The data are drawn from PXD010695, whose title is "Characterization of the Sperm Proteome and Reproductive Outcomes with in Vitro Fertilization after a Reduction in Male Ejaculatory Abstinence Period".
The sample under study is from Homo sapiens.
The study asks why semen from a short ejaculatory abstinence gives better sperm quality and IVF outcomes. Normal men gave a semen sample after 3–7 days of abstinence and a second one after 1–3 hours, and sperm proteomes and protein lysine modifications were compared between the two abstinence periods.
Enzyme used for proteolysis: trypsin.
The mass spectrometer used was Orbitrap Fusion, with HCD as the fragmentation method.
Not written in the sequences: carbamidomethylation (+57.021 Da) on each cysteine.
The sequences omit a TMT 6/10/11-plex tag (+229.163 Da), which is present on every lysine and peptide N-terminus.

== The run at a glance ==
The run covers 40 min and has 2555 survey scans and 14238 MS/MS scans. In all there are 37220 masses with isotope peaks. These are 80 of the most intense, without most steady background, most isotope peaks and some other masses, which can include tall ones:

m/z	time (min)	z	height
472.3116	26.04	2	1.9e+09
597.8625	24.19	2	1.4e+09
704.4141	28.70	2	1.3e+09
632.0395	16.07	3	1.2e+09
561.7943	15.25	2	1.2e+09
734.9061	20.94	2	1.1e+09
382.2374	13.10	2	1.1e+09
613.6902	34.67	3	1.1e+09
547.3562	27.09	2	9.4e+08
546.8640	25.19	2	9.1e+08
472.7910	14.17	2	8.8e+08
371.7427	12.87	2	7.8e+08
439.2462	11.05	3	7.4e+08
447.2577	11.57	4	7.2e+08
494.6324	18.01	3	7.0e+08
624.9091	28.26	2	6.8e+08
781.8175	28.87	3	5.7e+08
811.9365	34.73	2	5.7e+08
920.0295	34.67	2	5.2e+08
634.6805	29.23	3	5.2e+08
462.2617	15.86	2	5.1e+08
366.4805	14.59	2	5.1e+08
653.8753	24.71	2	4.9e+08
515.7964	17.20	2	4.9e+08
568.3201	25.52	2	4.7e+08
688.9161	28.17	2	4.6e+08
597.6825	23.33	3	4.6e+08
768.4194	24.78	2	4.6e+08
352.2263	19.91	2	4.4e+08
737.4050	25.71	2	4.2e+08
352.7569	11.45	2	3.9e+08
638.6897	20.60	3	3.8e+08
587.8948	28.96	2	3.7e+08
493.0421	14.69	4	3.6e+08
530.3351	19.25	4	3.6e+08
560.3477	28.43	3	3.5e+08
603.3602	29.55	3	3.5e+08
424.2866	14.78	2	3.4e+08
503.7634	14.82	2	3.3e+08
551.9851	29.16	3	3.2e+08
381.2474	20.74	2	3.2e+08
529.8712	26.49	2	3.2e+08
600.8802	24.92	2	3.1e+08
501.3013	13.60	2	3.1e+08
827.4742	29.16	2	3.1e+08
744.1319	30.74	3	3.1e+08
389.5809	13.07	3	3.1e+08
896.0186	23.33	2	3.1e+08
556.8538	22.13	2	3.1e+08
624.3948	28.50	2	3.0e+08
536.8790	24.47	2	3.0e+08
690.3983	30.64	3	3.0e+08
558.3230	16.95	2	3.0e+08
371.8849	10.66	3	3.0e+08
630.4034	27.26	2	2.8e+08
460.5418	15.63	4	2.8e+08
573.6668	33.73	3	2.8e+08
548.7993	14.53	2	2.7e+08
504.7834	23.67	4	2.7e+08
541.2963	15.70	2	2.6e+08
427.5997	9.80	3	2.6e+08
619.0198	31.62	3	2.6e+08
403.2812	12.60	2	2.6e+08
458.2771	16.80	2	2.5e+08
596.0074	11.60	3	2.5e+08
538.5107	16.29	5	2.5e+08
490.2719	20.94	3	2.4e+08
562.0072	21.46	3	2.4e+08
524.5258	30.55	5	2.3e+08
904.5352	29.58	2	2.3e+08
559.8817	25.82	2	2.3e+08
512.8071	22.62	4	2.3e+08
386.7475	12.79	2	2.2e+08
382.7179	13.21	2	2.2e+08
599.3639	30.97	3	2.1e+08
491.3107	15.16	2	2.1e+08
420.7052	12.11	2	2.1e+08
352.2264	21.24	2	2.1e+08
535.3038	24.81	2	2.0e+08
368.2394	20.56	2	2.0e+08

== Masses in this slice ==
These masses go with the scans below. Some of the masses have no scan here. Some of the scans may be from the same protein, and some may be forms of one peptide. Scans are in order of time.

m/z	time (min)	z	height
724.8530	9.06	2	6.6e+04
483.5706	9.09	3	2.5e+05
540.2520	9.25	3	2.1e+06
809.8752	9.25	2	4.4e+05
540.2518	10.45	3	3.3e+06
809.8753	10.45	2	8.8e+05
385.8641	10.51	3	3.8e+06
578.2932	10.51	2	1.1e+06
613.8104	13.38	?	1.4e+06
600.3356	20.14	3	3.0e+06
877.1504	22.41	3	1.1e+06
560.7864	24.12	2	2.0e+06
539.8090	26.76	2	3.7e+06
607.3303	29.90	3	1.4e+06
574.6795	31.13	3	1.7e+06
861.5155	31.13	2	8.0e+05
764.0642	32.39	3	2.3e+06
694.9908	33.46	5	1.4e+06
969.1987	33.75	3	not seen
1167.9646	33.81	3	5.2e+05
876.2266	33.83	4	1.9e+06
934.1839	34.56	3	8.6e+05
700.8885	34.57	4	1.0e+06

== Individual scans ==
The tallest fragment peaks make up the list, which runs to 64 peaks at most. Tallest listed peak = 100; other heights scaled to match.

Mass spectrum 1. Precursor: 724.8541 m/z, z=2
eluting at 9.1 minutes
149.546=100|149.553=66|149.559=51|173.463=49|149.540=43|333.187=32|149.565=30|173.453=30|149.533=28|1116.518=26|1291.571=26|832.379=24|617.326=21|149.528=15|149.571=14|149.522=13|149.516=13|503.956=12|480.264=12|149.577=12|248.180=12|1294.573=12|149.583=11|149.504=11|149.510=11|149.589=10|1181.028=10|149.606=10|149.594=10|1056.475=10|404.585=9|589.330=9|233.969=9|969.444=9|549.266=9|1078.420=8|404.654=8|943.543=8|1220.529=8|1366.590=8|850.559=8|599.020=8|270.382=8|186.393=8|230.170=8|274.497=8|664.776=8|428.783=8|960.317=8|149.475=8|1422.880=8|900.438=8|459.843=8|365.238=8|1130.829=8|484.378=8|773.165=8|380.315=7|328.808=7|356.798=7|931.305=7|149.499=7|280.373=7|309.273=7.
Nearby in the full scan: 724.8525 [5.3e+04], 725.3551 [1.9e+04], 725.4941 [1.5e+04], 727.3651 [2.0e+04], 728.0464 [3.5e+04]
Candidate peptides:
1. YSHPGETDGTR (confident, 98%)
From: Protein mono-ADP-ribosyltransferase PARP4 (PARP4, Q9UKK3)
Explained peaks:
149.546=100 <unknown>|149.553=66 <unknown>|149.559=51 <unknown>|173.463=49 <unknown>|149.540=43 <unknown>|333.187=32 <y3>|149.565=30 <unknown>|173.453=30 <unknown>|149.533=28 <unknown>|1116.518=26 <b8>|1291.571=26 <unknown>|832.379=24 <y8>|617.326=21 <b3>|149.528=15 <unknown>|149.571=14 <unknown>|149.522=13 <unknown>|149.516=13 <unknown>|503.956=12 <unknown>|480.264=12 <b2>|149.577=12 <unknown>|248.180=12 <unknown>|1294.573=12 <unknown>|149.583=11 <unknown>|149.504=11 <unknown>|149.510=11 <unknown>|149.589=10 <unknown>|1181.028=10 <unknown>|149.606=10 <unknown>|149.594=10 <unknown>|1056.475=10 <y10>|404.585=9 <unknown>|589.330=9 <a3>|233.969=9 <unknown>|969.444=9 <y9>|549.266=9 <y5>|1078.420=8 <unknown>|404.654=8 <unknown>|943.543=8 <unknown>|1220.529=8 <unknown>|1366.590=8 <unknown>|850.559=8 <unknown>|599.020=8 <unknown>|270.382=8 <unknown>|186.393=8 <unknown>|230.170=8 <tag ion>|274.497=8 <unknown>|664.776=8 <unknown>|428.783=8 <unknown>|960.317=8 <unknown>|149.475=8 <unknown>|1422.880=8 <unknown>|900.438=8 <b6>|459.843=8 <unknown>|365.238=8 <a1>|1130.829=8 <unknown>|484.378=8 <unknown>|773.165=8 <unknown>|380.315=7 <unknown>|328.808=7 <unknown>|356.798=7 <unknown>|931.305=7 <unknown>|149.499=7 <unknown>|280.373=7 <unknown>|309.273=7 <unknown>.

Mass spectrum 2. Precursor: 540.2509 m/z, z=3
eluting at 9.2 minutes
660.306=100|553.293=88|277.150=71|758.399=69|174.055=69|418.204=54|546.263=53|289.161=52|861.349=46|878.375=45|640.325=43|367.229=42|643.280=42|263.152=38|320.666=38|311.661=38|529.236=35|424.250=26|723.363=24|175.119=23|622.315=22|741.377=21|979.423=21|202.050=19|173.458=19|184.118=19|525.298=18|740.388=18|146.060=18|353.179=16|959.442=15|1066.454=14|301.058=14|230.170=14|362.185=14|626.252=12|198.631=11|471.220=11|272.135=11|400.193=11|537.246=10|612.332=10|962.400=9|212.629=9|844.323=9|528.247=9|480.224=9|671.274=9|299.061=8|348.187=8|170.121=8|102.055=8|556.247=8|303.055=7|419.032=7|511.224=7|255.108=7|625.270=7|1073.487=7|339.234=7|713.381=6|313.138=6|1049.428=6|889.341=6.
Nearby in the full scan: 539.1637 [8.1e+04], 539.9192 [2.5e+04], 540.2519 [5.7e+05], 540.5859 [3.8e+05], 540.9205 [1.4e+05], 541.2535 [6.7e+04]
Candidate peptides:
1. HGESTW[+31.9898]NQENR (probable, 90%)
From: Phosphoglycerate mutase 2 (PGAM2, P15259)
Explained peaks:
660.306=100 <y5>|553.293=88 <b3>|277.150=71 <b3 2+>|758.399=69 <unknown>|174.055=69 <unknown>|418.204=54 <y3>|546.263=53 <y4>|289.161=52 <y2>|861.349=46 <y6-NH3>|878.375=45 <y6>|640.325=43 <b4>|367.229=42 <b1>|643.280=42 <y5-NH3>|263.152=38 <unknown>|320.666=38 <b4 2+>|311.661=38 <b4-H2O 2+>|529.236=35 <y4-NH3>|424.250=26 <b2>|723.363=24 <b5-H2O>|175.119=23 <y1>|622.315=22 <b4-H2O>|741.377=21 <b5>|979.423=21 <y7>|202.050=19 <unknown>|173.458=19 <unknown>|184.118=19 <b1 2+>|525.298=18 <a3>|740.388=18 <unknown>|146.060=18 <unknown>|353.179=16 <unknown>|959.442=15 <b6>|1066.454=14 <y8>|301.058=14 <unknown>|230.170=14 <tag ion>|362.185=14 <b5-H2O 2+>|626.252=12 <unknown>|198.631=11 <unknown>|471.220=11 <b6-H2O 2+>|272.135=11 <y2-NH3>|400.193=11 <y3-H2O>|537.246=10 <b7 2+>|612.332=10 <a4>|962.400=9 <y7-NH3>|212.629=9 <b2 2+>|844.323=9 <unknown>|528.247=9 <y4-H2O>|480.224=9 <b6 2+>|671.274=9 <unknown>|299.061=8 <unknown>|348.187=8 <unknown>|170.121=8 <unknown>|102.055=8 <imm. E>|556.247=8 <unknown>|303.055=7 <unknown>|419.032=7 <unknown>|511.224=7 <unknown>|255.108=7 <unknown>|625.270=7 <unknown>|1073.487=7 <b7>|339.234=7 <a1>|713.381=6 <a5>|313.138=6 <unknown>|1049.428=6 <y8-NH3>|889.341=6 <unknown>.

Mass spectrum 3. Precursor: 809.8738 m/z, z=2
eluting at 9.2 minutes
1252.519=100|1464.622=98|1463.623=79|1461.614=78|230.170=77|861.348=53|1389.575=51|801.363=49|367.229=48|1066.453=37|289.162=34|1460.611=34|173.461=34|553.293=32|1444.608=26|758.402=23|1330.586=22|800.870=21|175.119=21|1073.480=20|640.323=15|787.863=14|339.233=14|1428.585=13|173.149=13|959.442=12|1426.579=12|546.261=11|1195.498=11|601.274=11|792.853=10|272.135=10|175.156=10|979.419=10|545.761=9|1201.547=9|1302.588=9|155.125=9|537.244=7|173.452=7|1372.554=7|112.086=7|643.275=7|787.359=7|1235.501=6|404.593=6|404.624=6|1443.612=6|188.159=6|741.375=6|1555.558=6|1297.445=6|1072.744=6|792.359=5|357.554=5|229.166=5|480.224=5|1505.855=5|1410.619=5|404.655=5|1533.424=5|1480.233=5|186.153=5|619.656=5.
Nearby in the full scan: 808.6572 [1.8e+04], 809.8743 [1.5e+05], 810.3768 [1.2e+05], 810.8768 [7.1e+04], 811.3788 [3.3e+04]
The same neutral mass as scan 2, in a different charge state and at about the same time. The peaks in common include scan 2's b6 2+, b7, b7 2+, y1, y2, y4, y7 and y8.
Candidate peptides:
1. HGESTW[+31.9898]NQENR (probable, 90%)
From: Phosphoglycerate mutase 2 (PGAM2, P15259)
Explained peaks:
1252.519=100 <y10>|1464.622=98 <unknown>|1463.623=79 <unknown>|1461.614=78 <unknown>|230.170=77 <tag ion>|861.348=53 <y6-NH3>|1389.575=51 <unknown>|801.363=49 <precursor-NH3 2+>|367.229=48 <b1>|1066.453=37 <y8>|289.162=34 <y2>|1460.611=34 <unknown>|173.461=34 <unknown>|553.293=32 <b3>|1444.608=26 <unknown>|758.402=23 <unknown>|1330.586=22 <b9>|800.870=21 <precursor-H2O 2+>|175.119=21 <y1>|1073.480=20 <b7>|640.323=15 <b4>|787.863=14 <unknown>|339.233=14 <a1>|1428.585=13 <unknown>|173.149=13 <unknown>|959.442=12 <b6>|1426.579=12 <unknown>|546.261=11 <y4>|1195.498=11 <y9>|601.274=11 <b8 2+>|792.853=10 <unknown>|272.135=10 <y2-NH3>|175.156=10 <unknown>|979.419=10 <y7>|545.761=9 <unknown>|1201.547=9 <b8>|1302.588=9 <a9>|155.125=9 <unknown>|537.244=7 <b7 2+>|173.452=7 <unknown>|1372.554=7 <unknown>|112.086=7 <imm. R-NH3>|643.275=7 <y5-NH3>|787.359=7 <unknown>|1235.501=6 <y10-NH3>|404.593=6 <unknown>|404.624=6 <unknown>|1443.612=6 <unknown>|188.159=6 <unknown>|741.375=6 <b5>|1555.558=6 <unknown>|1297.445=6 <unknown>|1072.744=6 <unknown>|792.359=5 <unknown>|357.554=5 <unknown>|229.166=5 <unknown>|480.224=5 <b6 2+>|1505.855=5 <unknown>|1410.619=5 <unknown>|404.655=5 <unknown>|1533.424=5 <unknown>|1480.233=5 <unknown>|186.153=5 <unknown>|619.656=5 <unknown>.

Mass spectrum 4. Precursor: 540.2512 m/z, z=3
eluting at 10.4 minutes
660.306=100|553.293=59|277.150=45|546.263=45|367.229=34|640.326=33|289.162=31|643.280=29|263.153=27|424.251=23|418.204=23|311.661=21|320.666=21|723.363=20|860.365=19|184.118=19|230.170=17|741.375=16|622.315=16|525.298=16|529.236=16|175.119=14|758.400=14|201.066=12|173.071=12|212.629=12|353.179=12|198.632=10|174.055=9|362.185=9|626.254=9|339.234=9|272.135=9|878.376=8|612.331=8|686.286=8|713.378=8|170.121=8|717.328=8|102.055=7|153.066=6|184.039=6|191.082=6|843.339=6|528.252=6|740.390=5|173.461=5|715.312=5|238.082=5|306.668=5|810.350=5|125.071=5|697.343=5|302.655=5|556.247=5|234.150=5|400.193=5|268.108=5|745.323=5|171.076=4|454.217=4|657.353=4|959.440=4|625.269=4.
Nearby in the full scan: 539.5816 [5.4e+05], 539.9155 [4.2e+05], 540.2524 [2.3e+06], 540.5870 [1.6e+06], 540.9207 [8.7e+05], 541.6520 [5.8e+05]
Same precursor as scan 2. Shared peaks include scan 2's b5, b6, y1, y2, y3, y4, y5 and y6.
Candidate peptides:
1. HGESTW[+31.9898]NQENR (probable, 90%)
From: Phosphoglycerate mutase 2 (PGAM2, P15259)
Explained peaks:
660.306=100 <y5>|553.293=59 <b3>|277.150=45 <b3 2+>|546.263=45 <y4>|367.229=34 <b1>|640.326=33 <b4>|289.162=31 <y2>|643.280=29 <y5-NH3>|263.153=27 <unknown>|424.251=23 <b2>|418.204=23 <y3>|311.661=21 <b4-H2O 2+>|320.666=21 <b4 2+>|723.363=20 <b5-H2O>|860.365=19 <y6-H2O>|184.118=19 <b1 2+>|230.170=17 <tag ion>|741.375=16 <b5>|622.315=16 <b4-H2O>|525.298=16 <a3>|529.236=16 <y4-NH3>|175.119=14 <y1>|758.400=14 <unknown>|201.066=12 <unknown>|173.071=12 <unknown>|212.629=12 <b2 2+>|353.179=12 <unknown>|198.632=10 <unknown>|174.055=9 <unknown>|362.185=9 <b5-H2O 2+>|626.254=9 <unknown>|339.234=9 <a1>|272.135=9 <y2-NH3>|878.376=8 <y6>|612.331=8 <a4>|686.286=8 <unknown>|713.378=8 <a5>|170.121=8 <unknown>|717.328=8 <unknown>|102.055=7 <imm. E>|153.066=6 <unknown>|184.039=6 <unknown>|191.082=6 <unknown>|843.339=6 <unknown>|528.252=6 <y4-H2O>|740.390=5 <unknown>|173.461=5 <unknown>|715.312=5 <unknown>|238.082=5 <unknown>|306.668=5 <unknown>|810.350=5 <unknown>|125.071=5 <unknown>|697.343=5 <unknown>|302.655=5 <unknown>|556.247=5 <unknown>|234.150=5 <unknown>|400.193=5 <y3-H2O>|268.108=5 <unknown>|745.323=5 <unknown>|171.076=4 <unknown>|454.217=4 <unknown>|657.353=4 <unknown>|959.440=4 <b6>|625.269=4 <unknown>.

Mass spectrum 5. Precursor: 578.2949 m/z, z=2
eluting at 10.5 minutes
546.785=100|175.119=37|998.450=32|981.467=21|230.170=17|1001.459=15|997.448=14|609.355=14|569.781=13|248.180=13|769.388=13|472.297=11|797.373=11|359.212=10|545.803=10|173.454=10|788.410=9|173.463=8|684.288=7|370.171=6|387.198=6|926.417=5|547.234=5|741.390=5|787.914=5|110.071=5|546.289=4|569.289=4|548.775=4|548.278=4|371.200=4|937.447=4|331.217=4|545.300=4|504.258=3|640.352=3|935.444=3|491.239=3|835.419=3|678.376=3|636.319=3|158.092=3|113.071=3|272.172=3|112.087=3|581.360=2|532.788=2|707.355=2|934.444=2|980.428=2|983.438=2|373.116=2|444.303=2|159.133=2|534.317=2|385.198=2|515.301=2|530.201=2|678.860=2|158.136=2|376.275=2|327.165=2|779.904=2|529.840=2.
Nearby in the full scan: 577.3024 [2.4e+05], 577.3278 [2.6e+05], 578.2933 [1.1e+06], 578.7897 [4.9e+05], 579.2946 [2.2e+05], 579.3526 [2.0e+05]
Candidate peptides:
1. ELHCPDR (confident, 98%)
From: Protein FAM98C (FAM98C, Q17RN3)
Explained peaks:
546.785=100 <unknown>|175.119=37 <y1>|998.450=32 <unknown>|981.467=21 <b6>|230.170=17 <tag ion>|1001.459=15 <unknown>|997.448=14 <unknown>|609.355=14 <b3>|569.781=13 <precursor-NH3 2+>|248.180=13 <unknown>|769.388=13 <b4>|472.297=11 <b2>|797.373=11 <y6>|359.212=10 <b1>|545.803=10 <unknown>|173.454=10 <unknown>|788.410=9 <unknown>|173.463=8 <unknown>|684.288=7 <y5>|370.171=6 <y3-NH3>|387.198=6 <y3>|926.417=5 <unknown>|547.234=5 <y4>|741.390=5 <a4>|787.914=5 <unknown>|110.071=5 <imm. H>|546.289=4 <unknown>|569.289=4 <precursor-H2O 2+>|548.775=4 <unknown>|548.278=4 <unknown>|371.200=4 <unknown>|937.447=4 <unknown>|331.217=4 <a1>|545.300=4 <unknown>|504.258=3 <unknown>|640.352=3 <unknown>|935.444=3 <unknown>|491.239=3 <b6 2+>|835.419=3 <unknown>|678.376=3 <unknown>|636.319=3 <unknown>|158.092=3 <y1-NH3>|113.071=3 <unknown>|272.172=3 <unknown>|112.087=3 <imm. R-NH3>|581.360=2 <a3>|532.788=2 <unknown>|707.355=2 <unknown>|934.444=2 <unknown>|980.428=2 <unknown>|983.438=2 <unknown>|373.116=2 <int CPD>|444.303=2 <a2>|159.133=2 <unknown>|534.317=2 <unknown>|385.198=2 <b4 2+>|515.301=2 <unknown>|530.201=2 <y4-NH3>|678.860=2 <unknown>|158.136=2 <unknown>|376.275=2 <unknown>|327.165=2 <unknown>|779.904=2 <unknown>|529.840=2 <unknown>.

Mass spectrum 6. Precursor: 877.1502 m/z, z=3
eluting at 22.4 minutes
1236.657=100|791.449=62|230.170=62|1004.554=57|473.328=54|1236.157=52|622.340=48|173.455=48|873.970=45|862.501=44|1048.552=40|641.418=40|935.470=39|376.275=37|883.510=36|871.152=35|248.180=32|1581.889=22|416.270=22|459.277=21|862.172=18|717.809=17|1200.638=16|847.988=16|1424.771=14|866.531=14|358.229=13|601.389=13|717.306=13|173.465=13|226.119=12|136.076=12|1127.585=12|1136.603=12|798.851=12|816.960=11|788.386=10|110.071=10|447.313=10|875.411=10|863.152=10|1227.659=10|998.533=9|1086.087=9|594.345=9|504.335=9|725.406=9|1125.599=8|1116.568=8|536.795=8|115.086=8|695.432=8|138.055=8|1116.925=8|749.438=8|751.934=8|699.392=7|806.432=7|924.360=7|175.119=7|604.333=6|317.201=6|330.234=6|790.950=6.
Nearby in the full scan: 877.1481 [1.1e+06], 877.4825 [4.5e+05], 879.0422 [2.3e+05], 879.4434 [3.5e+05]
Candidate peptides:
1. GATYPSEIPKEDSTTFAK (confident, 99%)
From: LIM domain only protein 7 (LMO7, Q8WWI1)
Explained peaks:
1236.657=100 <unknown>|791.449=62 <y10 2+>|230.170=62 <tag ion>|1004.554=57 <y14 2+>|473.328=54 <unknown>|1236.157=52 <unknown>|622.340=48 <b4>|173.455=48 <unknown>|873.970=45 <b12 2+>|862.501=44 <unknown>|1048.552=40 <b8>|641.418=40 <unknown>|935.470=39 <b7>|376.275=37 <y1>|883.510=36 <y6>|871.152=35 <precursor-H2O 3+>|248.180=32 <unknown>|1581.889=22 <y10>|416.270=22 <unknown>|459.277=21 <b3>|862.172=18 <unknown>|717.809=17 <unknown>|1200.638=16 <unknown>|847.988=16 <y11 2+>|1424.771=14 <unknown>|866.531=14 <unknown>|358.229=13 <b2>|601.389=13 <unknown>|717.306=13 <unknown>|173.465=13 <unknown>|226.119=12 <unknown>|136.076=12 <imm. Y>|1127.585=12 <y8>|1136.603=12 <y16 2+>|798.851=12 <unknown>|816.960=11 <unknown>|788.386=10 <unknown>|110.071=10 <unknown>|447.313=10 <y2>|875.411=10 <unknown>|863.152=10 <unknown>|1227.659=10 <unknown>|998.533=9 <y7>|1086.087=9 <y15 2+>|594.345=9 <a4>|504.335=9 <unknown>|725.406=9 <unknown>|1125.599=8 <unknown>|1116.568=8 <unknown>|536.795=8 <unknown>|115.086=8 <unknown>|695.432=8 <y4>|138.055=8 <unknown>|1116.925=8 <unknown>|749.438=8 <unknown>|751.934=8 <b10 2+>|699.392=7 <int PKED>|806.432=7 <b6>|924.360=7 <unknown>|175.119=7 <unknown>|604.333=6 <b4-H2O>|317.201=6 <unknown>|330.234=6 <a2>|790.950=6 <unknown>.

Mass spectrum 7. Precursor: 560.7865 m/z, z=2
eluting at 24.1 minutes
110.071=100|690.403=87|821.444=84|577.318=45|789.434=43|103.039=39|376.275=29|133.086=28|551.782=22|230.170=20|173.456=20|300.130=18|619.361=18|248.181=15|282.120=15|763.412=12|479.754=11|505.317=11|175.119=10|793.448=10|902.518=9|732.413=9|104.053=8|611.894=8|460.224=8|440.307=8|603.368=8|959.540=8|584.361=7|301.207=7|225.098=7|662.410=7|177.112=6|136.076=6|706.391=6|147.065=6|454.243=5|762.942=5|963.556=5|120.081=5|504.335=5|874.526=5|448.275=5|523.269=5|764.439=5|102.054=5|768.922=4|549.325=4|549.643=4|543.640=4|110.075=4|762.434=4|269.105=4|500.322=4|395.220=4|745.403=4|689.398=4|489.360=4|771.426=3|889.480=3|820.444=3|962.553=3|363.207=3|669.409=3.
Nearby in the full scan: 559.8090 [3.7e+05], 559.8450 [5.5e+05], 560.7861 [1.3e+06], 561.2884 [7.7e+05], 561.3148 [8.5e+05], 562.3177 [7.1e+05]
Candidate peptides:
1. AFELMHSG (confident, 99%)
From: Alcohol dehydrogenase class-3 (ADH5, P11766)
Explained peaks:
110.071=100 <imm. H>|690.403=87 <b4>|821.444=84 <b5>|577.318=45 <b3>|789.434=43 <unknown>|103.039=39 <unknown>|376.275=29 <unknown>|133.086=28 <unknown>|551.782=22 <precursor-H2O 2+>|230.170=20 <tag ion>|173.456=20 <unknown>|300.130=18 <y3>|619.361=18 <unknown>|248.181=15 <unknown>|282.120=15 <y3-H2O>|763.412=12 <unknown>|479.754=11 <b6 2+>|505.317=11 <unknown>|175.119=10 <unknown>|793.448=10 <a5>|902.518=9 <unknown>|732.413=9 <unknown>|104.053=8 <imm. M>|611.894=8 <unknown>|460.224=8 <unknown>|440.307=8 <unknown>|603.368=8 <unknown>|959.540=8 <unknown>|584.361=7 <unknown>|301.207=7 <b1>|225.098=7 <int HS>|662.410=7 <a4>|177.112=6 <unknown>|136.076=6 <unknown>|706.391=6 <unknown>|147.065=6 <unknown>|454.243=5 <unknown>|762.942=5 <unknown>|963.556=5 <unknown>|120.081=5 <imm. F>|504.335=5 <unknown>|874.526=5 <unknown>|448.275=5 <b2>|523.269=5 <b7 2+>|764.439=5 <unknown>|102.054=5 <imm. E>|768.922=4 <unknown>|549.325=4 <a3>|549.643=4 <unknown>|543.640=4 <unknown>|110.075=4 <unknown>|762.434=4 <unknown>|269.105=4 <int MH>|500.322=4 <unknown>|395.220=4 <unknown>|745.403=4 <unknown>|689.398=4 <unknown>|489.360=4 <unknown>|771.426=3 <unknown>|889.480=3 <unknown>|820.444=3 <unknown>|962.553=3 <unknown>|363.207=3 <unknown>|669.409=3 <unknown>.

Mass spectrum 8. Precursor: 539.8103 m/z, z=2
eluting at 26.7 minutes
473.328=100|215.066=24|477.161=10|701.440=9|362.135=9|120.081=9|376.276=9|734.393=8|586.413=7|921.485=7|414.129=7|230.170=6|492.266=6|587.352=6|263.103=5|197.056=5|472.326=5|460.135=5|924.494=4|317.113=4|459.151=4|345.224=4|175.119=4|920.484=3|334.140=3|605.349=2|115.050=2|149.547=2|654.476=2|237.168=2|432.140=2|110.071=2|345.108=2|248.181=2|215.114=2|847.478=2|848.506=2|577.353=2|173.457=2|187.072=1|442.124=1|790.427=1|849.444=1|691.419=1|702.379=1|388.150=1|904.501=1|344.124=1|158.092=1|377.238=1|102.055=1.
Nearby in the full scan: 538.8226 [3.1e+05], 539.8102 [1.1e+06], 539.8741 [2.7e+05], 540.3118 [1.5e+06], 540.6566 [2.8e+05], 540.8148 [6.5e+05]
Candidate peptides:
1. FDIEIGR (probable, 95%)
From: Serine/threonine-protein kinase WNK1 (WNK1, Q9H4A3) (or a close relative)
Explained peaks:
473.328=100 <unknown>|215.066=24 <unknown>|477.161=10 <unknown>|701.440=9 <unknown>|362.135=9 <unknown>|120.081=9 <imm. F>|376.276=9 <unknown>|734.393=8 <b4>|586.413=7 <unknown>|921.485=7 <unknown>|414.129=7 <unknown>|230.170=6 <tag ion>|492.266=6 <b2>|587.352=6 <y5>|263.103=5 <unknown>|197.056=5 <unknown>|472.326=5 <unknown>|460.135=5 <unknown>|924.494=4 <unknown>|317.113=4 <unknown>|459.151=4 <unknown>|345.224=4 <y3>|175.119=4 <y1>|920.484=3 <unknown>|334.140=3 <unknown>|605.349=2 <b3>|115.050=2 <unknown>|149.547=2 <unknown>|654.476=2 <unknown>|237.168=2 <unknown>|432.140=2 <unknown>|110.071=2 <unknown>|345.108=2 <unknown>|248.181=2 <unknown>|215.114=2 <y2-NH3>|847.478=2 <b5>|848.506=2 <unknown>|577.353=2 <a3>|173.457=2 <unknown>|187.072=1 <unknown>|442.124=1 <unknown>|790.427=1 <unknown>|849.444=1 <unknown>|691.419=1 <unknown>|702.379=1 <y6>|388.150=1 <unknown>|904.501=1 <b6>|344.124=1 <unknown>|158.092=1 <y1-NH3>|377.238=1 <b1>|102.055=1 <imm. E>.

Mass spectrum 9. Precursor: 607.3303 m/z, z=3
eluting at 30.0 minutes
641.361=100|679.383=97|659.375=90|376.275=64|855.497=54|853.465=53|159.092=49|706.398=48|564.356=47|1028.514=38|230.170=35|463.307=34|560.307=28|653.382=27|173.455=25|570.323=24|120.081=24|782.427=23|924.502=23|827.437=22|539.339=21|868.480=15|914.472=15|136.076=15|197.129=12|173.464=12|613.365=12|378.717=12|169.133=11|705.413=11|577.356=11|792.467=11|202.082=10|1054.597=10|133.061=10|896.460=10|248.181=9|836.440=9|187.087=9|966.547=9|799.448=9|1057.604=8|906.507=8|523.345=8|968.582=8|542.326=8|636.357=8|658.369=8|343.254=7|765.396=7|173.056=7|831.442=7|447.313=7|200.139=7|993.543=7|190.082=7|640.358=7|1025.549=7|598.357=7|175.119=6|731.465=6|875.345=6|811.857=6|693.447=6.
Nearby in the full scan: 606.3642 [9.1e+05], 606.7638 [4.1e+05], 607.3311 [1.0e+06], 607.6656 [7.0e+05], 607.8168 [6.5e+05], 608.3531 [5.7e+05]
Candidate peptides: no peptide assigned

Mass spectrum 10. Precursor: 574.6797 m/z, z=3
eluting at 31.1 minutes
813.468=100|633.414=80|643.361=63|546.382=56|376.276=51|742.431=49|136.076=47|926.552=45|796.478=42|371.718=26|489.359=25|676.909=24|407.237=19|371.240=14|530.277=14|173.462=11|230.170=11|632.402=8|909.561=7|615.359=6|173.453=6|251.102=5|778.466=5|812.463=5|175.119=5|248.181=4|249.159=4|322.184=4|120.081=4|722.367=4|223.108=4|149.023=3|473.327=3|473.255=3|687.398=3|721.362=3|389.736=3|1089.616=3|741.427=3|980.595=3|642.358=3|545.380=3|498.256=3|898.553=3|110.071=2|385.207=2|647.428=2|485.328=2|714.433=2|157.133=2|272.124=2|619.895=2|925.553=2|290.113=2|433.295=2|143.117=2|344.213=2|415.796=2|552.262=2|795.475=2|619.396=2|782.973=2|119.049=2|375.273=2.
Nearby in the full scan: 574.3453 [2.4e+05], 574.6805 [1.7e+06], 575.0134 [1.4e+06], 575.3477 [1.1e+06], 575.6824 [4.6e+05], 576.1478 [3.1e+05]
Candidate peptides:
1. NEGIVALYSGLK (confident, 99%)
From: Mitochondrial ornithine transporter 2 (SLC25A2, Q9BXI2)
Explained peaks:
813.468=100 <b6>|633.414=80 <y4>|643.361=63 <b4>|546.382=56 <y3>|376.276=51 <y1>|742.431=49 <b5>|136.076=47 <imm. Y>|926.552=45 <b7>|796.478=42 <y5>|371.718=26 <unknown>|489.359=25 <y2>|676.909=24 <unknown>|407.237=19 <unknown>|371.240=14 <unknown>|530.277=14 <b3>|173.462=11 <unknown>|230.170=11 <tag ion>|632.402=8 <unknown>|909.561=7 <y6>|615.359=6 <unknown>|173.453=6 <unknown>|251.102=5 <int YS>|778.466=5 <y5-H2O>|812.463=5 <unknown>|175.119=5 <unknown>|248.181=4 <unknown>|249.159=4 <unknown>|322.184=4 <unknown>|120.081=4 <unknown>|722.367=4 <unknown>|223.108=4 <int YS-CO>|149.023=3 <unknown>|473.327=3 <unknown>|473.255=3 <b2>|687.398=3 <unknown>|721.362=3 <unknown>|389.736=3 <y5-H2O 2+>|1089.616=3 <b8>|741.427=3 <unknown>|980.595=3 <y7>|642.358=3 <unknown>|545.380=3 <unknown>|498.256=3 <unknown>|898.553=3 <a7>|110.071=2 <unknown>|385.207=2 <unknown>|647.428=2 <unknown>|485.328=2 <unknown>|714.433=2 <a5>|157.133=2 <unknown>|272.124=2 <unknown>|619.895=2 <unknown>|925.553=2 <unknown>|290.113=2 <unknown>|433.295=2 <unknown>|143.117=2 <unknown>|344.213=2 <b1>|415.796=2 <unknown>|552.262=2 <unknown>|795.475=2 <unknown>|619.396=2 <unknown>|782.973=2 <unknown>|119.049=2 <unknown>|375.273=2 <unknown>.

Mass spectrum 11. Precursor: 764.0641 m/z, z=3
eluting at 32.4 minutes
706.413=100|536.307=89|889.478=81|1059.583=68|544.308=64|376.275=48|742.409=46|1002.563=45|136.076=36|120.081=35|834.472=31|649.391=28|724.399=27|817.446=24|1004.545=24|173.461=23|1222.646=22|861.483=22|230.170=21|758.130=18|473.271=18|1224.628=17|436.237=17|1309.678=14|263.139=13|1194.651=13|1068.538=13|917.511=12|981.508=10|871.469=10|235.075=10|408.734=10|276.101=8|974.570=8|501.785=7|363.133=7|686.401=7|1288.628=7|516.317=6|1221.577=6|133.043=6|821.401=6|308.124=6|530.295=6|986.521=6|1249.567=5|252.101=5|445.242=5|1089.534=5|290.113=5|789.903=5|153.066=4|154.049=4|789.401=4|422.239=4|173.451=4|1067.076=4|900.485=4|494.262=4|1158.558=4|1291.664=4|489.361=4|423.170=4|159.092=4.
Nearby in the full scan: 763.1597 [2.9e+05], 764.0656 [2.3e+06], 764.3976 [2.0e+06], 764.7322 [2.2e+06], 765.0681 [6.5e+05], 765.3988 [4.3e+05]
Candidate peptides:
1. GWAPTFLGYSM[+15.9949]QGLCK (confident, 99%)
From: Solute carrier family 25 member 3 (SLC25A3, Q00325)
Explained peaks:
706.413=100 <y4>|536.307=89 <y2>|889.478=81 <b6>|1059.583=68 <b8>|544.308=64 <b3>|376.275=48 <y1>|742.409=46 <b5>|1002.563=45 <b7>|136.076=36 <imm. Y>|120.081=35 <imm. F>|834.472=31 <y5>|649.391=28 <y3>|724.399=27 <b5-H2O>|817.446=24 <y5-NH3>|1004.545=24 <y7-CH4SO>|173.461=23 <unknown>|1222.646=22 <b9>|861.483=22 <a6>|230.170=21 <tag ion>|758.130=18 <unknown>|473.271=18 <b2>|1224.628=17 <y9-CH4SO>|436.237=17 <unknown>|1309.678=14 <b10>|263.139=13 <unknown>|1194.651=13 <a9>|1068.538=13 <y7>|917.511=12 <y6-CH4SO>|981.508=10 <y6>|871.469=10 <b6-H2O>|235.075=10 <int SM[+15.9949]>|408.734=10 <unknown>|276.101=8 <int M[+15.9949]Q>|974.570=8 <a7>|501.785=7 <unknown>|363.133=7 <int SM[+15.9949]Q>|686.401=7 <unknown>|1288.628=7 <y9>|516.317=6 <a3>|1221.577=6 <unknown>|133.043=6 <imm. C(cam)>|821.401=6 <unknown>|308.124=6 <int GYS>|530.295=6 <unknown>|986.521=6 <unknown>|1249.567=5 <unknown>|252.101=5 <unknown>|445.242=5 <unknown>|1089.534=5 <unknown>|290.113=5 <int GYS-H2O>|789.903=5 <unknown>|153.066=4 <unknown>|154.049=4 <unknown>|789.401=4 <unknown>|422.239=4 <unknown>|173.451=4 <unknown>|1067.076=4 <unknown>|900.485=4 <unknown>|494.262=4 <unknown>|1158.558=4 <unknown>|1291.664=4 <b10-H2O>|489.361=4 <unknown>|423.170=4 <unknown>|159.092=4 <imm. W>.

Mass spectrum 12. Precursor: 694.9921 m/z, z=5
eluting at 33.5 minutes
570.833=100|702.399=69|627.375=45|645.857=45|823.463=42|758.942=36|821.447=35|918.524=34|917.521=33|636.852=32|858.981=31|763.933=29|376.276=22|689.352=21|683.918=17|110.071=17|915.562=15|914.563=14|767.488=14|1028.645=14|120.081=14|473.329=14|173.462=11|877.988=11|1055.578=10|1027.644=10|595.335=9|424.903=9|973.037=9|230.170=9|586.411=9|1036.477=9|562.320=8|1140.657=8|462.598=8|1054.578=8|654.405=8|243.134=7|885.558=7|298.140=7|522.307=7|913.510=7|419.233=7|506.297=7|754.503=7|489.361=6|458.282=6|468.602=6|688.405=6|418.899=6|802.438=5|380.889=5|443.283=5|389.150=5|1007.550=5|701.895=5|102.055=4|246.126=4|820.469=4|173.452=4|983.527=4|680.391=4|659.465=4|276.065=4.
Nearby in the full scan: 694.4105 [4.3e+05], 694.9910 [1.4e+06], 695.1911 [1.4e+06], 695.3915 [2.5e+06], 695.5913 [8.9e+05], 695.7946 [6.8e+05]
Candidate peptides:
1. KDGNASGTTLLEALDCILPPTRPTDK (confident, 98%)
From: Elongation factor 1-alpha 1 (EEF1A1, P68104) (or a close relative)
Explained peaks:
570.833=100 <y8 2+>|702.399=69 <b10 2+>|627.375=45 <y9 2+>|645.857=45 <b9 2+>|823.463=42 <b12 2+>|758.942=36 <b11 2+>|821.447=35 <y12 2+>|918.524=34 <unknown>|917.521=33 <unknown>|636.852=32 <b9-H2O 2+>|858.981=31 <b13 2+>|763.933=29 <y11 2+>|376.276=22 <y1>|689.352=21 <unknown>|683.918=17 <y10 2+>|110.071=17 <unknown>|915.562=15 <unknown>|914.563=14 <unknown>|767.488=14 <unknown>|1028.645=14 <unknown>|120.081=14 <unknown>|473.329=14 <unknown>|173.462=11 <unknown>|877.988=11 <y13 2+>|1055.578=10 <unknown>|1027.644=10 <unknown>|595.335=9 <b8 2+>|424.903=9 <unknown>|973.037=9 <b15 2+>|230.170=9 <tag ion>|586.411=9 <unknown>|1036.477=9 <unknown>|562.320=8 <y8-NH3 2+>|1140.657=8 <y8>|462.598=8 <unknown>|1054.578=8 <unknown>|654.405=8 <unknown>|243.134=7 <int LE>|885.558=7 <unknown>|298.140=7 <unknown>|522.307=7 <y7 2+>|913.510=7 <y14 2+>|419.233=7 <unknown>|506.297=7 <unknown>|754.503=7 <unknown>|489.361=6 <unknown>|458.282=6 <unknown>|468.602=6 <unknown>|688.405=6 <unknown>|418.899=6 <unknown>|802.438=5 <unknown>|380.889=5 <y8 3+>|443.283=5 <unknown>|389.150=5 <int LDC>|1007.550=5 <unknown>|701.895=5 <unknown>|102.055=4 <imm. E>|246.126=4 <unknown>|820.469=4 <unknown>|173.452=4 <unknown>|983.527=4 <unknown>|680.391=4 <unknown>|659.465=4 <unknown>|276.065=4 <int DC>.

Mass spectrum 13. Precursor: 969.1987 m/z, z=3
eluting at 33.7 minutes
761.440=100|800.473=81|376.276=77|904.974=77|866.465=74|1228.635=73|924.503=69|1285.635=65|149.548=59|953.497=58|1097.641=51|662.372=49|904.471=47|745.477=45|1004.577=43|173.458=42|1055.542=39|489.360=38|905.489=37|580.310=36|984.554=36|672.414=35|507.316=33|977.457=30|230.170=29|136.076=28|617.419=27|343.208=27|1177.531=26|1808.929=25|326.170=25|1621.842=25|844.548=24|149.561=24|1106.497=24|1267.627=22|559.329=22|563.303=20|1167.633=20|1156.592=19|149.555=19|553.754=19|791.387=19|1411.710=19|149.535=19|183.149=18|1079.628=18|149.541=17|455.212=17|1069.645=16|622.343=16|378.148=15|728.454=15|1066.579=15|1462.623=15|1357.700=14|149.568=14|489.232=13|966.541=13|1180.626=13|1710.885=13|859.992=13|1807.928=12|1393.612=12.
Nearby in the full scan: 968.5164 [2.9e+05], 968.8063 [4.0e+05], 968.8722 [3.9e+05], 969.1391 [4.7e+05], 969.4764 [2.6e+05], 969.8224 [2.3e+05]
Candidate peptides:
1. ISELQPSLPPGSLQPLLSCSLDAPR with an M+1 precursor (probable, 90%)
From: Protein FAM98C (FAM98C, Q17RN3)
Explained peaks:
761.440=100 <unknown>|800.473=81 <b5>|376.276=77 <unknown>|904.974=77 <y17 2+ iso1>|866.465=74 <unknown>|1228.635=73 <y11>|924.503=69 <unknown>|1285.635=65 <unknown>|149.548=59 <unknown>|953.497=58 <unknown>|1097.641=51 <b8>|662.372=49 <unknown>|904.471=47 <y17 2+>|745.477=45 <unknown>|1004.577=43 <unknown>|173.458=42 <unknown>|1055.542=39 <unknown>|489.360=38 <unknown>|905.489=37 <unknown>|580.310=36 <int PPGSLQ>|984.554=36 <b7>|672.414=35 <b4>|507.316=33 <unknown>|977.457=30 <unknown>|230.170=29 <tag ion>|136.076=28 <unknown>|617.419=27 <unknown>|343.208=27 <y3>|1177.531=26 <unknown>|1808.929=25 <y17 iso1>|326.170=25 <unknown>|1621.842=25 <unknown>|844.548=24 <unknown>|149.561=24 <unknown>|1106.497=24 <unknown>|1267.627=22 <unknown>|559.329=22 <b3>|563.303=20 <unknown>|1167.633=20 <unknown>|1156.592=19 <unknown>|149.555=19 <unknown>|553.754=19 <unknown>|791.387=19 <unknown>|1411.710=19 <unknown>|149.535=19 <unknown>|183.149=18 <unknown>|1079.628=18 <b8-H2O>|149.541=17 <unknown>|455.212=17 <unknown>|1069.645=16 <a8>|622.343=16 <unknown>|378.148=15 <unknown>|728.454=15 <unknown>|1066.579=15 <unknown>|1462.623=15 <unknown>|1357.700=14 <unknown>|149.568=14 <unknown>|489.232=13 <unknown>|966.541=13 <b7-H2O>|1180.626=13 <unknown>|1710.885=13 <y16>|859.992=13 <unknown>|1807.928=12 <y17>|1393.612=12 <unknown>.

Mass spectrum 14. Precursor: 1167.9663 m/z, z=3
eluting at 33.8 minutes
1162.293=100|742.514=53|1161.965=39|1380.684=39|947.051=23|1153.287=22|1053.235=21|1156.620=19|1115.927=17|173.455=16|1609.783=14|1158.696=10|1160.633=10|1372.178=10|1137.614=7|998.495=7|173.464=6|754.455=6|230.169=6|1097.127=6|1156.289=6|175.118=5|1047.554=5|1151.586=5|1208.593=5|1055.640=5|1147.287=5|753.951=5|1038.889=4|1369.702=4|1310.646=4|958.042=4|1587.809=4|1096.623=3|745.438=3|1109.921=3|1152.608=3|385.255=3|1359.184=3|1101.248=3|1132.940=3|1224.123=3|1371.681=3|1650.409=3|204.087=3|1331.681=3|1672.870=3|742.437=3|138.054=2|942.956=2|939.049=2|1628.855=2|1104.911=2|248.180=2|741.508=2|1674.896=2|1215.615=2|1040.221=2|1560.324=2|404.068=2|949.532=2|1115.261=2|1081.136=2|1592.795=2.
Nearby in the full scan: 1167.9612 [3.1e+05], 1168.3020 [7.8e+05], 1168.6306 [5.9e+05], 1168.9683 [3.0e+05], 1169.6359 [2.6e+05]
Candidate peptides:
1. DGNASGTTLLEALDCILPPTRPTDKPLR plus a sodium ion in place of a proton (+21.982 Da), site not determined (possible, 40%)
From: Elongation factor 1-alpha 1 (EEF1A1, P68104) (or a close relative), if the peptide is right
Explained peaks:
1162.293=100 <precursor-NH3 3+>|742.514=53 <y4>|1161.965=39 <precursor-H2O 3+>|1380.684=39 <b24 2+>|947.051=23 <y14 2+>|1153.287=22 <unknown>|1053.235=21 <y27 3+>|1156.620=19 <unknown>|1115.927=17 <unknown>|173.455=16 <unknown>|1609.783=14 <b14>|1158.696=10 <unknown>|1160.633=10 <unknown>|1372.178=10 <b24-NH3 2+>|1137.614=7 <unknown>|998.495=7 <unknown>|173.464=6 <unknown>|754.455=6 <y11 2+ iso1>|230.169=6 <tag ion>|1097.127=6 <y17 2+ iso1>|1156.289=6 <unknown>|175.118=5 <y1>|1047.554=5 <unknown>|1151.586=5 <unknown>|1208.593=5 <unknown>|1055.640=5 <y7>|1147.287=5 <unknown>|753.951=5 <y11 2+>|1038.889=4 <unknown>|1369.702=4 <unknown>|1310.646=4 <b11>|958.042=4 <unknown>|1587.809=4 <unknown>|1096.623=3 <y17 2+>|745.438=3 <y11-NH3 2+>|1109.921=3 <unknown>|1152.608=3 <unknown>|385.255=3 <y3>|1359.184=3 <unknown>|1101.248=3 <unknown>|1132.940=3 <unknown>|1224.123=3 <b21 2+>|1371.681=3 <b24-H2O 2+>|1650.409=3 <unknown>|204.087=3 <unknown>|1331.681=3 <unknown>|1672.870=3 <unknown>|742.437=3 <unknown>|138.054=2 <unknown>|942.956=2 <unknown>|939.049=2 <unknown>|1628.855=2 <unknown>|1104.911=2 <unknown>|248.180=2 <unknown>|741.508=2 <unknown>|1674.896=2 <unknown>|1215.615=2 <b21-NH3 2+>|1040.221=2 <unknown>|1560.324=2 <unknown>|404.068=2 <unknown>|949.532=2 <unknown>|1115.261=2 <unknown>|1081.136=2 <unknown>|1592.795=2 <unknown>.

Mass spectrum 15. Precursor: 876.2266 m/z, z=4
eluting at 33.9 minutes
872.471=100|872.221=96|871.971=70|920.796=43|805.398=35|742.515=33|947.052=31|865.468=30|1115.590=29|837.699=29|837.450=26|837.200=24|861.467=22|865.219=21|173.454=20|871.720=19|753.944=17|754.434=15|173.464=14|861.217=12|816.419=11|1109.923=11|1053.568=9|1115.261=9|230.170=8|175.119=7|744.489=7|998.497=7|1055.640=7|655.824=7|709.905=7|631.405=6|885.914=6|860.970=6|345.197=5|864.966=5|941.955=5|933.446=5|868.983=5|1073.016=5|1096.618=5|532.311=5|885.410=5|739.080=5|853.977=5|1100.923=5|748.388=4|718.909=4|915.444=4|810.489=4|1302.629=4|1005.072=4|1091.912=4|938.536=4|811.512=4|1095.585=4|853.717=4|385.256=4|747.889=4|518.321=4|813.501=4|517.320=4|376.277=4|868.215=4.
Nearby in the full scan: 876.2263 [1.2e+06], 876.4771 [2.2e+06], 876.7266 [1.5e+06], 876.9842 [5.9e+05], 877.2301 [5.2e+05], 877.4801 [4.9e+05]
Candidate peptides:
1. DGNASGTTLLEALDCILPPTRPTDKPLR plus a sodium ion in place of a proton (+21.982 Da), site not determined (possible, 40%)
From: Elongation factor 1-alpha 1 (EEF1A1, P68104) (or a close relative), if the peptide is right
Explained peaks:
872.471=100 <precursor-NH3 4+ iso2>|872.221=96 <precursor-NH3 4+ iso1>|871.971=70 <precursor-NH3 4+>|920.796=43 <unknown>|805.398=35 <unknown>|742.515=33 <y4>|947.052=31 <y14 2+>|865.468=30 <unknown>|1115.590=29 <unknown>|837.699=29 <unknown>|837.450=26 <unknown>|837.200=24 <unknown>|861.467=22 <unknown>|865.219=21 <unknown>|173.454=20 <unknown>|871.720=19 <precursor-H2O 4+>|753.944=17 <y11 2+>|754.434=15 <unknown>|173.464=14 <unknown>|861.217=12 <unknown>|816.419=11 <unknown>|1109.923=11 <b27 3+>|1053.568=9 <unknown>|1115.261=9 <unknown>|230.170=8 <tag ion>|175.119=7 <y1>|744.489=7 <unknown>|998.497=7 <unknown>|1055.640=7 <y7>|655.824=7 <unknown>|709.905=7 <unknown>|631.405=6 <unknown>|885.914=6 <unknown>|860.970=6 <unknown>|345.197=5 <b1>|864.966=5 <unknown>|941.955=5 <unknown>|933.446=5 <b8>|868.983=5 <unknown>|1073.016=5 <unknown>|1096.618=5 <y17 2+>|532.311=5 <unknown>|885.410=5 <unknown>|739.080=5 <unknown>|853.977=5 <unknown>|1100.923=5 <unknown>|748.388=4 <unknown>|718.909=4 <unknown>|915.444=4 <b8-H2O>|810.489=4 <y12 2+>|1302.629=4 <unknown>|1005.072=4 <unknown>|1091.912=4 <unknown>|938.536=4 <y14-NH3 2+>|811.512=4 <unknown>|1095.585=4 <unknown>|853.717=4 <unknown>|385.256=4 <y3>|747.889=4 <unknown>|518.321=4 <unknown>|813.501=4 <unknown>|517.320=4 <unknown>|376.277=4 <unknown>|868.215=4 <unknown>.

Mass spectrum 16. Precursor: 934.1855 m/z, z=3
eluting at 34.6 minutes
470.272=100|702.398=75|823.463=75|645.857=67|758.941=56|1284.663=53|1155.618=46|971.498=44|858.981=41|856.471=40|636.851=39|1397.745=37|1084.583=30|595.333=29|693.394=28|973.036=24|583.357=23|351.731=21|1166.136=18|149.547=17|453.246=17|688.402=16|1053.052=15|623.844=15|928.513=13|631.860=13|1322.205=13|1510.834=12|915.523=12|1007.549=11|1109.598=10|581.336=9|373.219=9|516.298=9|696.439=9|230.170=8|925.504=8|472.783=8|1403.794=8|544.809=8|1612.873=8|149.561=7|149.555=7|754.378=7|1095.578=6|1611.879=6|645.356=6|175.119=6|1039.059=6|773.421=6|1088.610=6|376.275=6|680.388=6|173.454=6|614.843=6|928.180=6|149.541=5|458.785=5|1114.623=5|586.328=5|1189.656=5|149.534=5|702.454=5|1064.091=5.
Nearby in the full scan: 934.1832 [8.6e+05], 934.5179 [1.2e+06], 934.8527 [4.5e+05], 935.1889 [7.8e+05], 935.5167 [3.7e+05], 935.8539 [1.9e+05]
Against scan 12, the neutral mass is about 670.39 Da lighter. The peaks in common include scan 12's b8 2+, b9 2+, b10 2+, b11 2+, b12 2+, b13 2+ and b15 2+. Moved by the same mass: that scan's y8 to 470.27 (y4 here).
Candidate peptides:
1. KDGNASGTTLLEALDCILPPTR (confident, 99%)
From: Elongation factor 1-alpha 1 (EEF1A1, P68104) (or a close relative)
Explained peaks:
470.272=100 <y4>|702.398=75 <b10 2+>|823.463=75 <b12 2+>|645.857=67 <b9 2+>|758.941=56 <b11 2+>|1284.663=53 <y11>|1155.618=46 <y10>|971.498=44 <y8>|858.981=41 <b13 2+>|856.471=40 <y7>|636.851=39 <b9-H2O 2+>|1397.745=37 <y12>|1084.583=30 <y9>|595.333=29 <b8 2+>|693.394=28 <b10-H2O 2+>|973.036=24 <b15 2+>|583.357=23 <y5>|351.731=21 <b2 2+>|1166.136=18 <b18 2+>|149.547=17 <unknown>|453.246=17 <y4-NH3>|688.402=16 <unknown>|1053.052=15 <b16 2+>|623.844=15 <unknown>|928.513=13 <precursor-NH3 3+>|631.860=13 <unknown>|1322.205=13 <unknown>|1510.834=12 <y13>|915.523=12 <b14 2+>|1007.549=11 <unknown>|1109.598=10 <b17 2+>|581.336=9 <unknown>|373.219=9 <y3>|516.298=9 <b6 2+>|696.439=9 <y6>|230.170=8 <tag ion>|925.504=8 <unknown>|472.783=8 <b5 2+>|1403.794=8 <b10>|544.809=8 <b7 2+>|1612.873=8 <y14 iso1>|149.561=7 <unknown>|149.555=7 <unknown>|754.378=7 <unknown>|1095.578=6 <unknown>|1611.879=6 <y14>|645.356=6 <unknown>|175.119=6 <y1>|1039.059=6 <unknown>|773.421=6 <unknown>|1088.610=6 <b7>|376.275=6 <unknown>|680.388=6 <unknown>|173.454=6 <unknown>|614.843=6 <unknown>|928.180=6 <precursor-H2O 3+>|149.541=5 <unknown>|458.785=5 <unknown>|1114.623=5 <unknown>|586.328=5 <b8-H2O 2+>|1189.656=5 <b8>|149.534=5 <unknown>|702.454=5 <b2>|1064.091=5 <unknown>.

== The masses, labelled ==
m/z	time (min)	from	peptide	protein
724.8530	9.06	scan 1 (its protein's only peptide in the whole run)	YSHPGETDGTR	PARP4 (rests on one peptide)
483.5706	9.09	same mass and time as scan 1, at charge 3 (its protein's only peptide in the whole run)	YSHPGETDGTR	PARP4 (rests on one peptide)
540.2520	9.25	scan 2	HGESTW[+31.9898]NQENR	PGAM2
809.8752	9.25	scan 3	HGESTW[+31.9898]NQENR	PGAM2
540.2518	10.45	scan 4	HGESTW[+31.9898]NQENR	PGAM2
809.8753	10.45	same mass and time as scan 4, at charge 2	HGESTW[+31.9898]NQENR	PGAM2
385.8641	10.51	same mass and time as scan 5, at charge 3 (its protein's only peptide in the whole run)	ELHCPDR	FAM98C (rests on one peptide)
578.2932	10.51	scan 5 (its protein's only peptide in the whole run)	ELHCPDR	FAM98C (rests on one peptide)
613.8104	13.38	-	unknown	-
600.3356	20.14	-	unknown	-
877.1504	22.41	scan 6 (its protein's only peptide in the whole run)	GATYPSEIPKEDSTTFAK	LMO7 (rests on one peptide)
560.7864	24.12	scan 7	AFELMHSG	ADH5
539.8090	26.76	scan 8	FDIEIGR	WNK1 (or a close relative)
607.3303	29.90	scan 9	unknown	-
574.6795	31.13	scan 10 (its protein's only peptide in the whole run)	NEGIVALYSGLK	SLC25A2 (rests on one peptide)
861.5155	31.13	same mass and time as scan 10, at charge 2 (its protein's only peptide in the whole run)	NEGIVALYSGLK	SLC25A2 (rests on one peptide)
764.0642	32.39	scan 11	GWAPTFLGYSM[+15.9949]QGLCK	SLC25A3
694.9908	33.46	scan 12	KDGNASGTTLLEALDCILPPTRPTDK	EEF1A1 (or a close relative)
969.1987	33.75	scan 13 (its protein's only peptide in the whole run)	ISELQPSLPPGSLQPLLSCSLDAPR with an M+1 precursor	FAM98C (rests on one peptide)
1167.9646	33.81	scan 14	DGNASGTTLLEALDCILPPTRPTDKPLR with a sodium ion in place of a proton (+21.982 Da); the site is not settled (only a guess)	EEF1A1 (or a close relative), if the peptide is right
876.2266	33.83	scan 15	DGNASGTTLLEALDCILPPTRPTDKPLR with a sodium ion in place of a proton (+21.982 Da); the site is not settled (only a guess)	EEF1A1 (or a close relative), if the peptide is right
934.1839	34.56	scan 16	KDGNASGTTLLEALDCILPPTR	EEF1A1 (or a close relative)
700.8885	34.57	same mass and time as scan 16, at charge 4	KDGNASGTTLLEALDCILPPTR	EEF1A1 (or a close relative)

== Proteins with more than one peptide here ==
- Scans 5 and 13: 2 peptides of Protein FAM98C (FAM98C, Q17RN3). These scans cover residues 89-95 and 186-210 of its 349 residues.
- Scans 12 and 16: 2 peptides of Elongation factor 1-alpha 1 (EEF1A1, P68104). These scans cover residues 219-244 of its 462 residues. Each could also come from a close relative. Scans 14 and 15 may belong here too.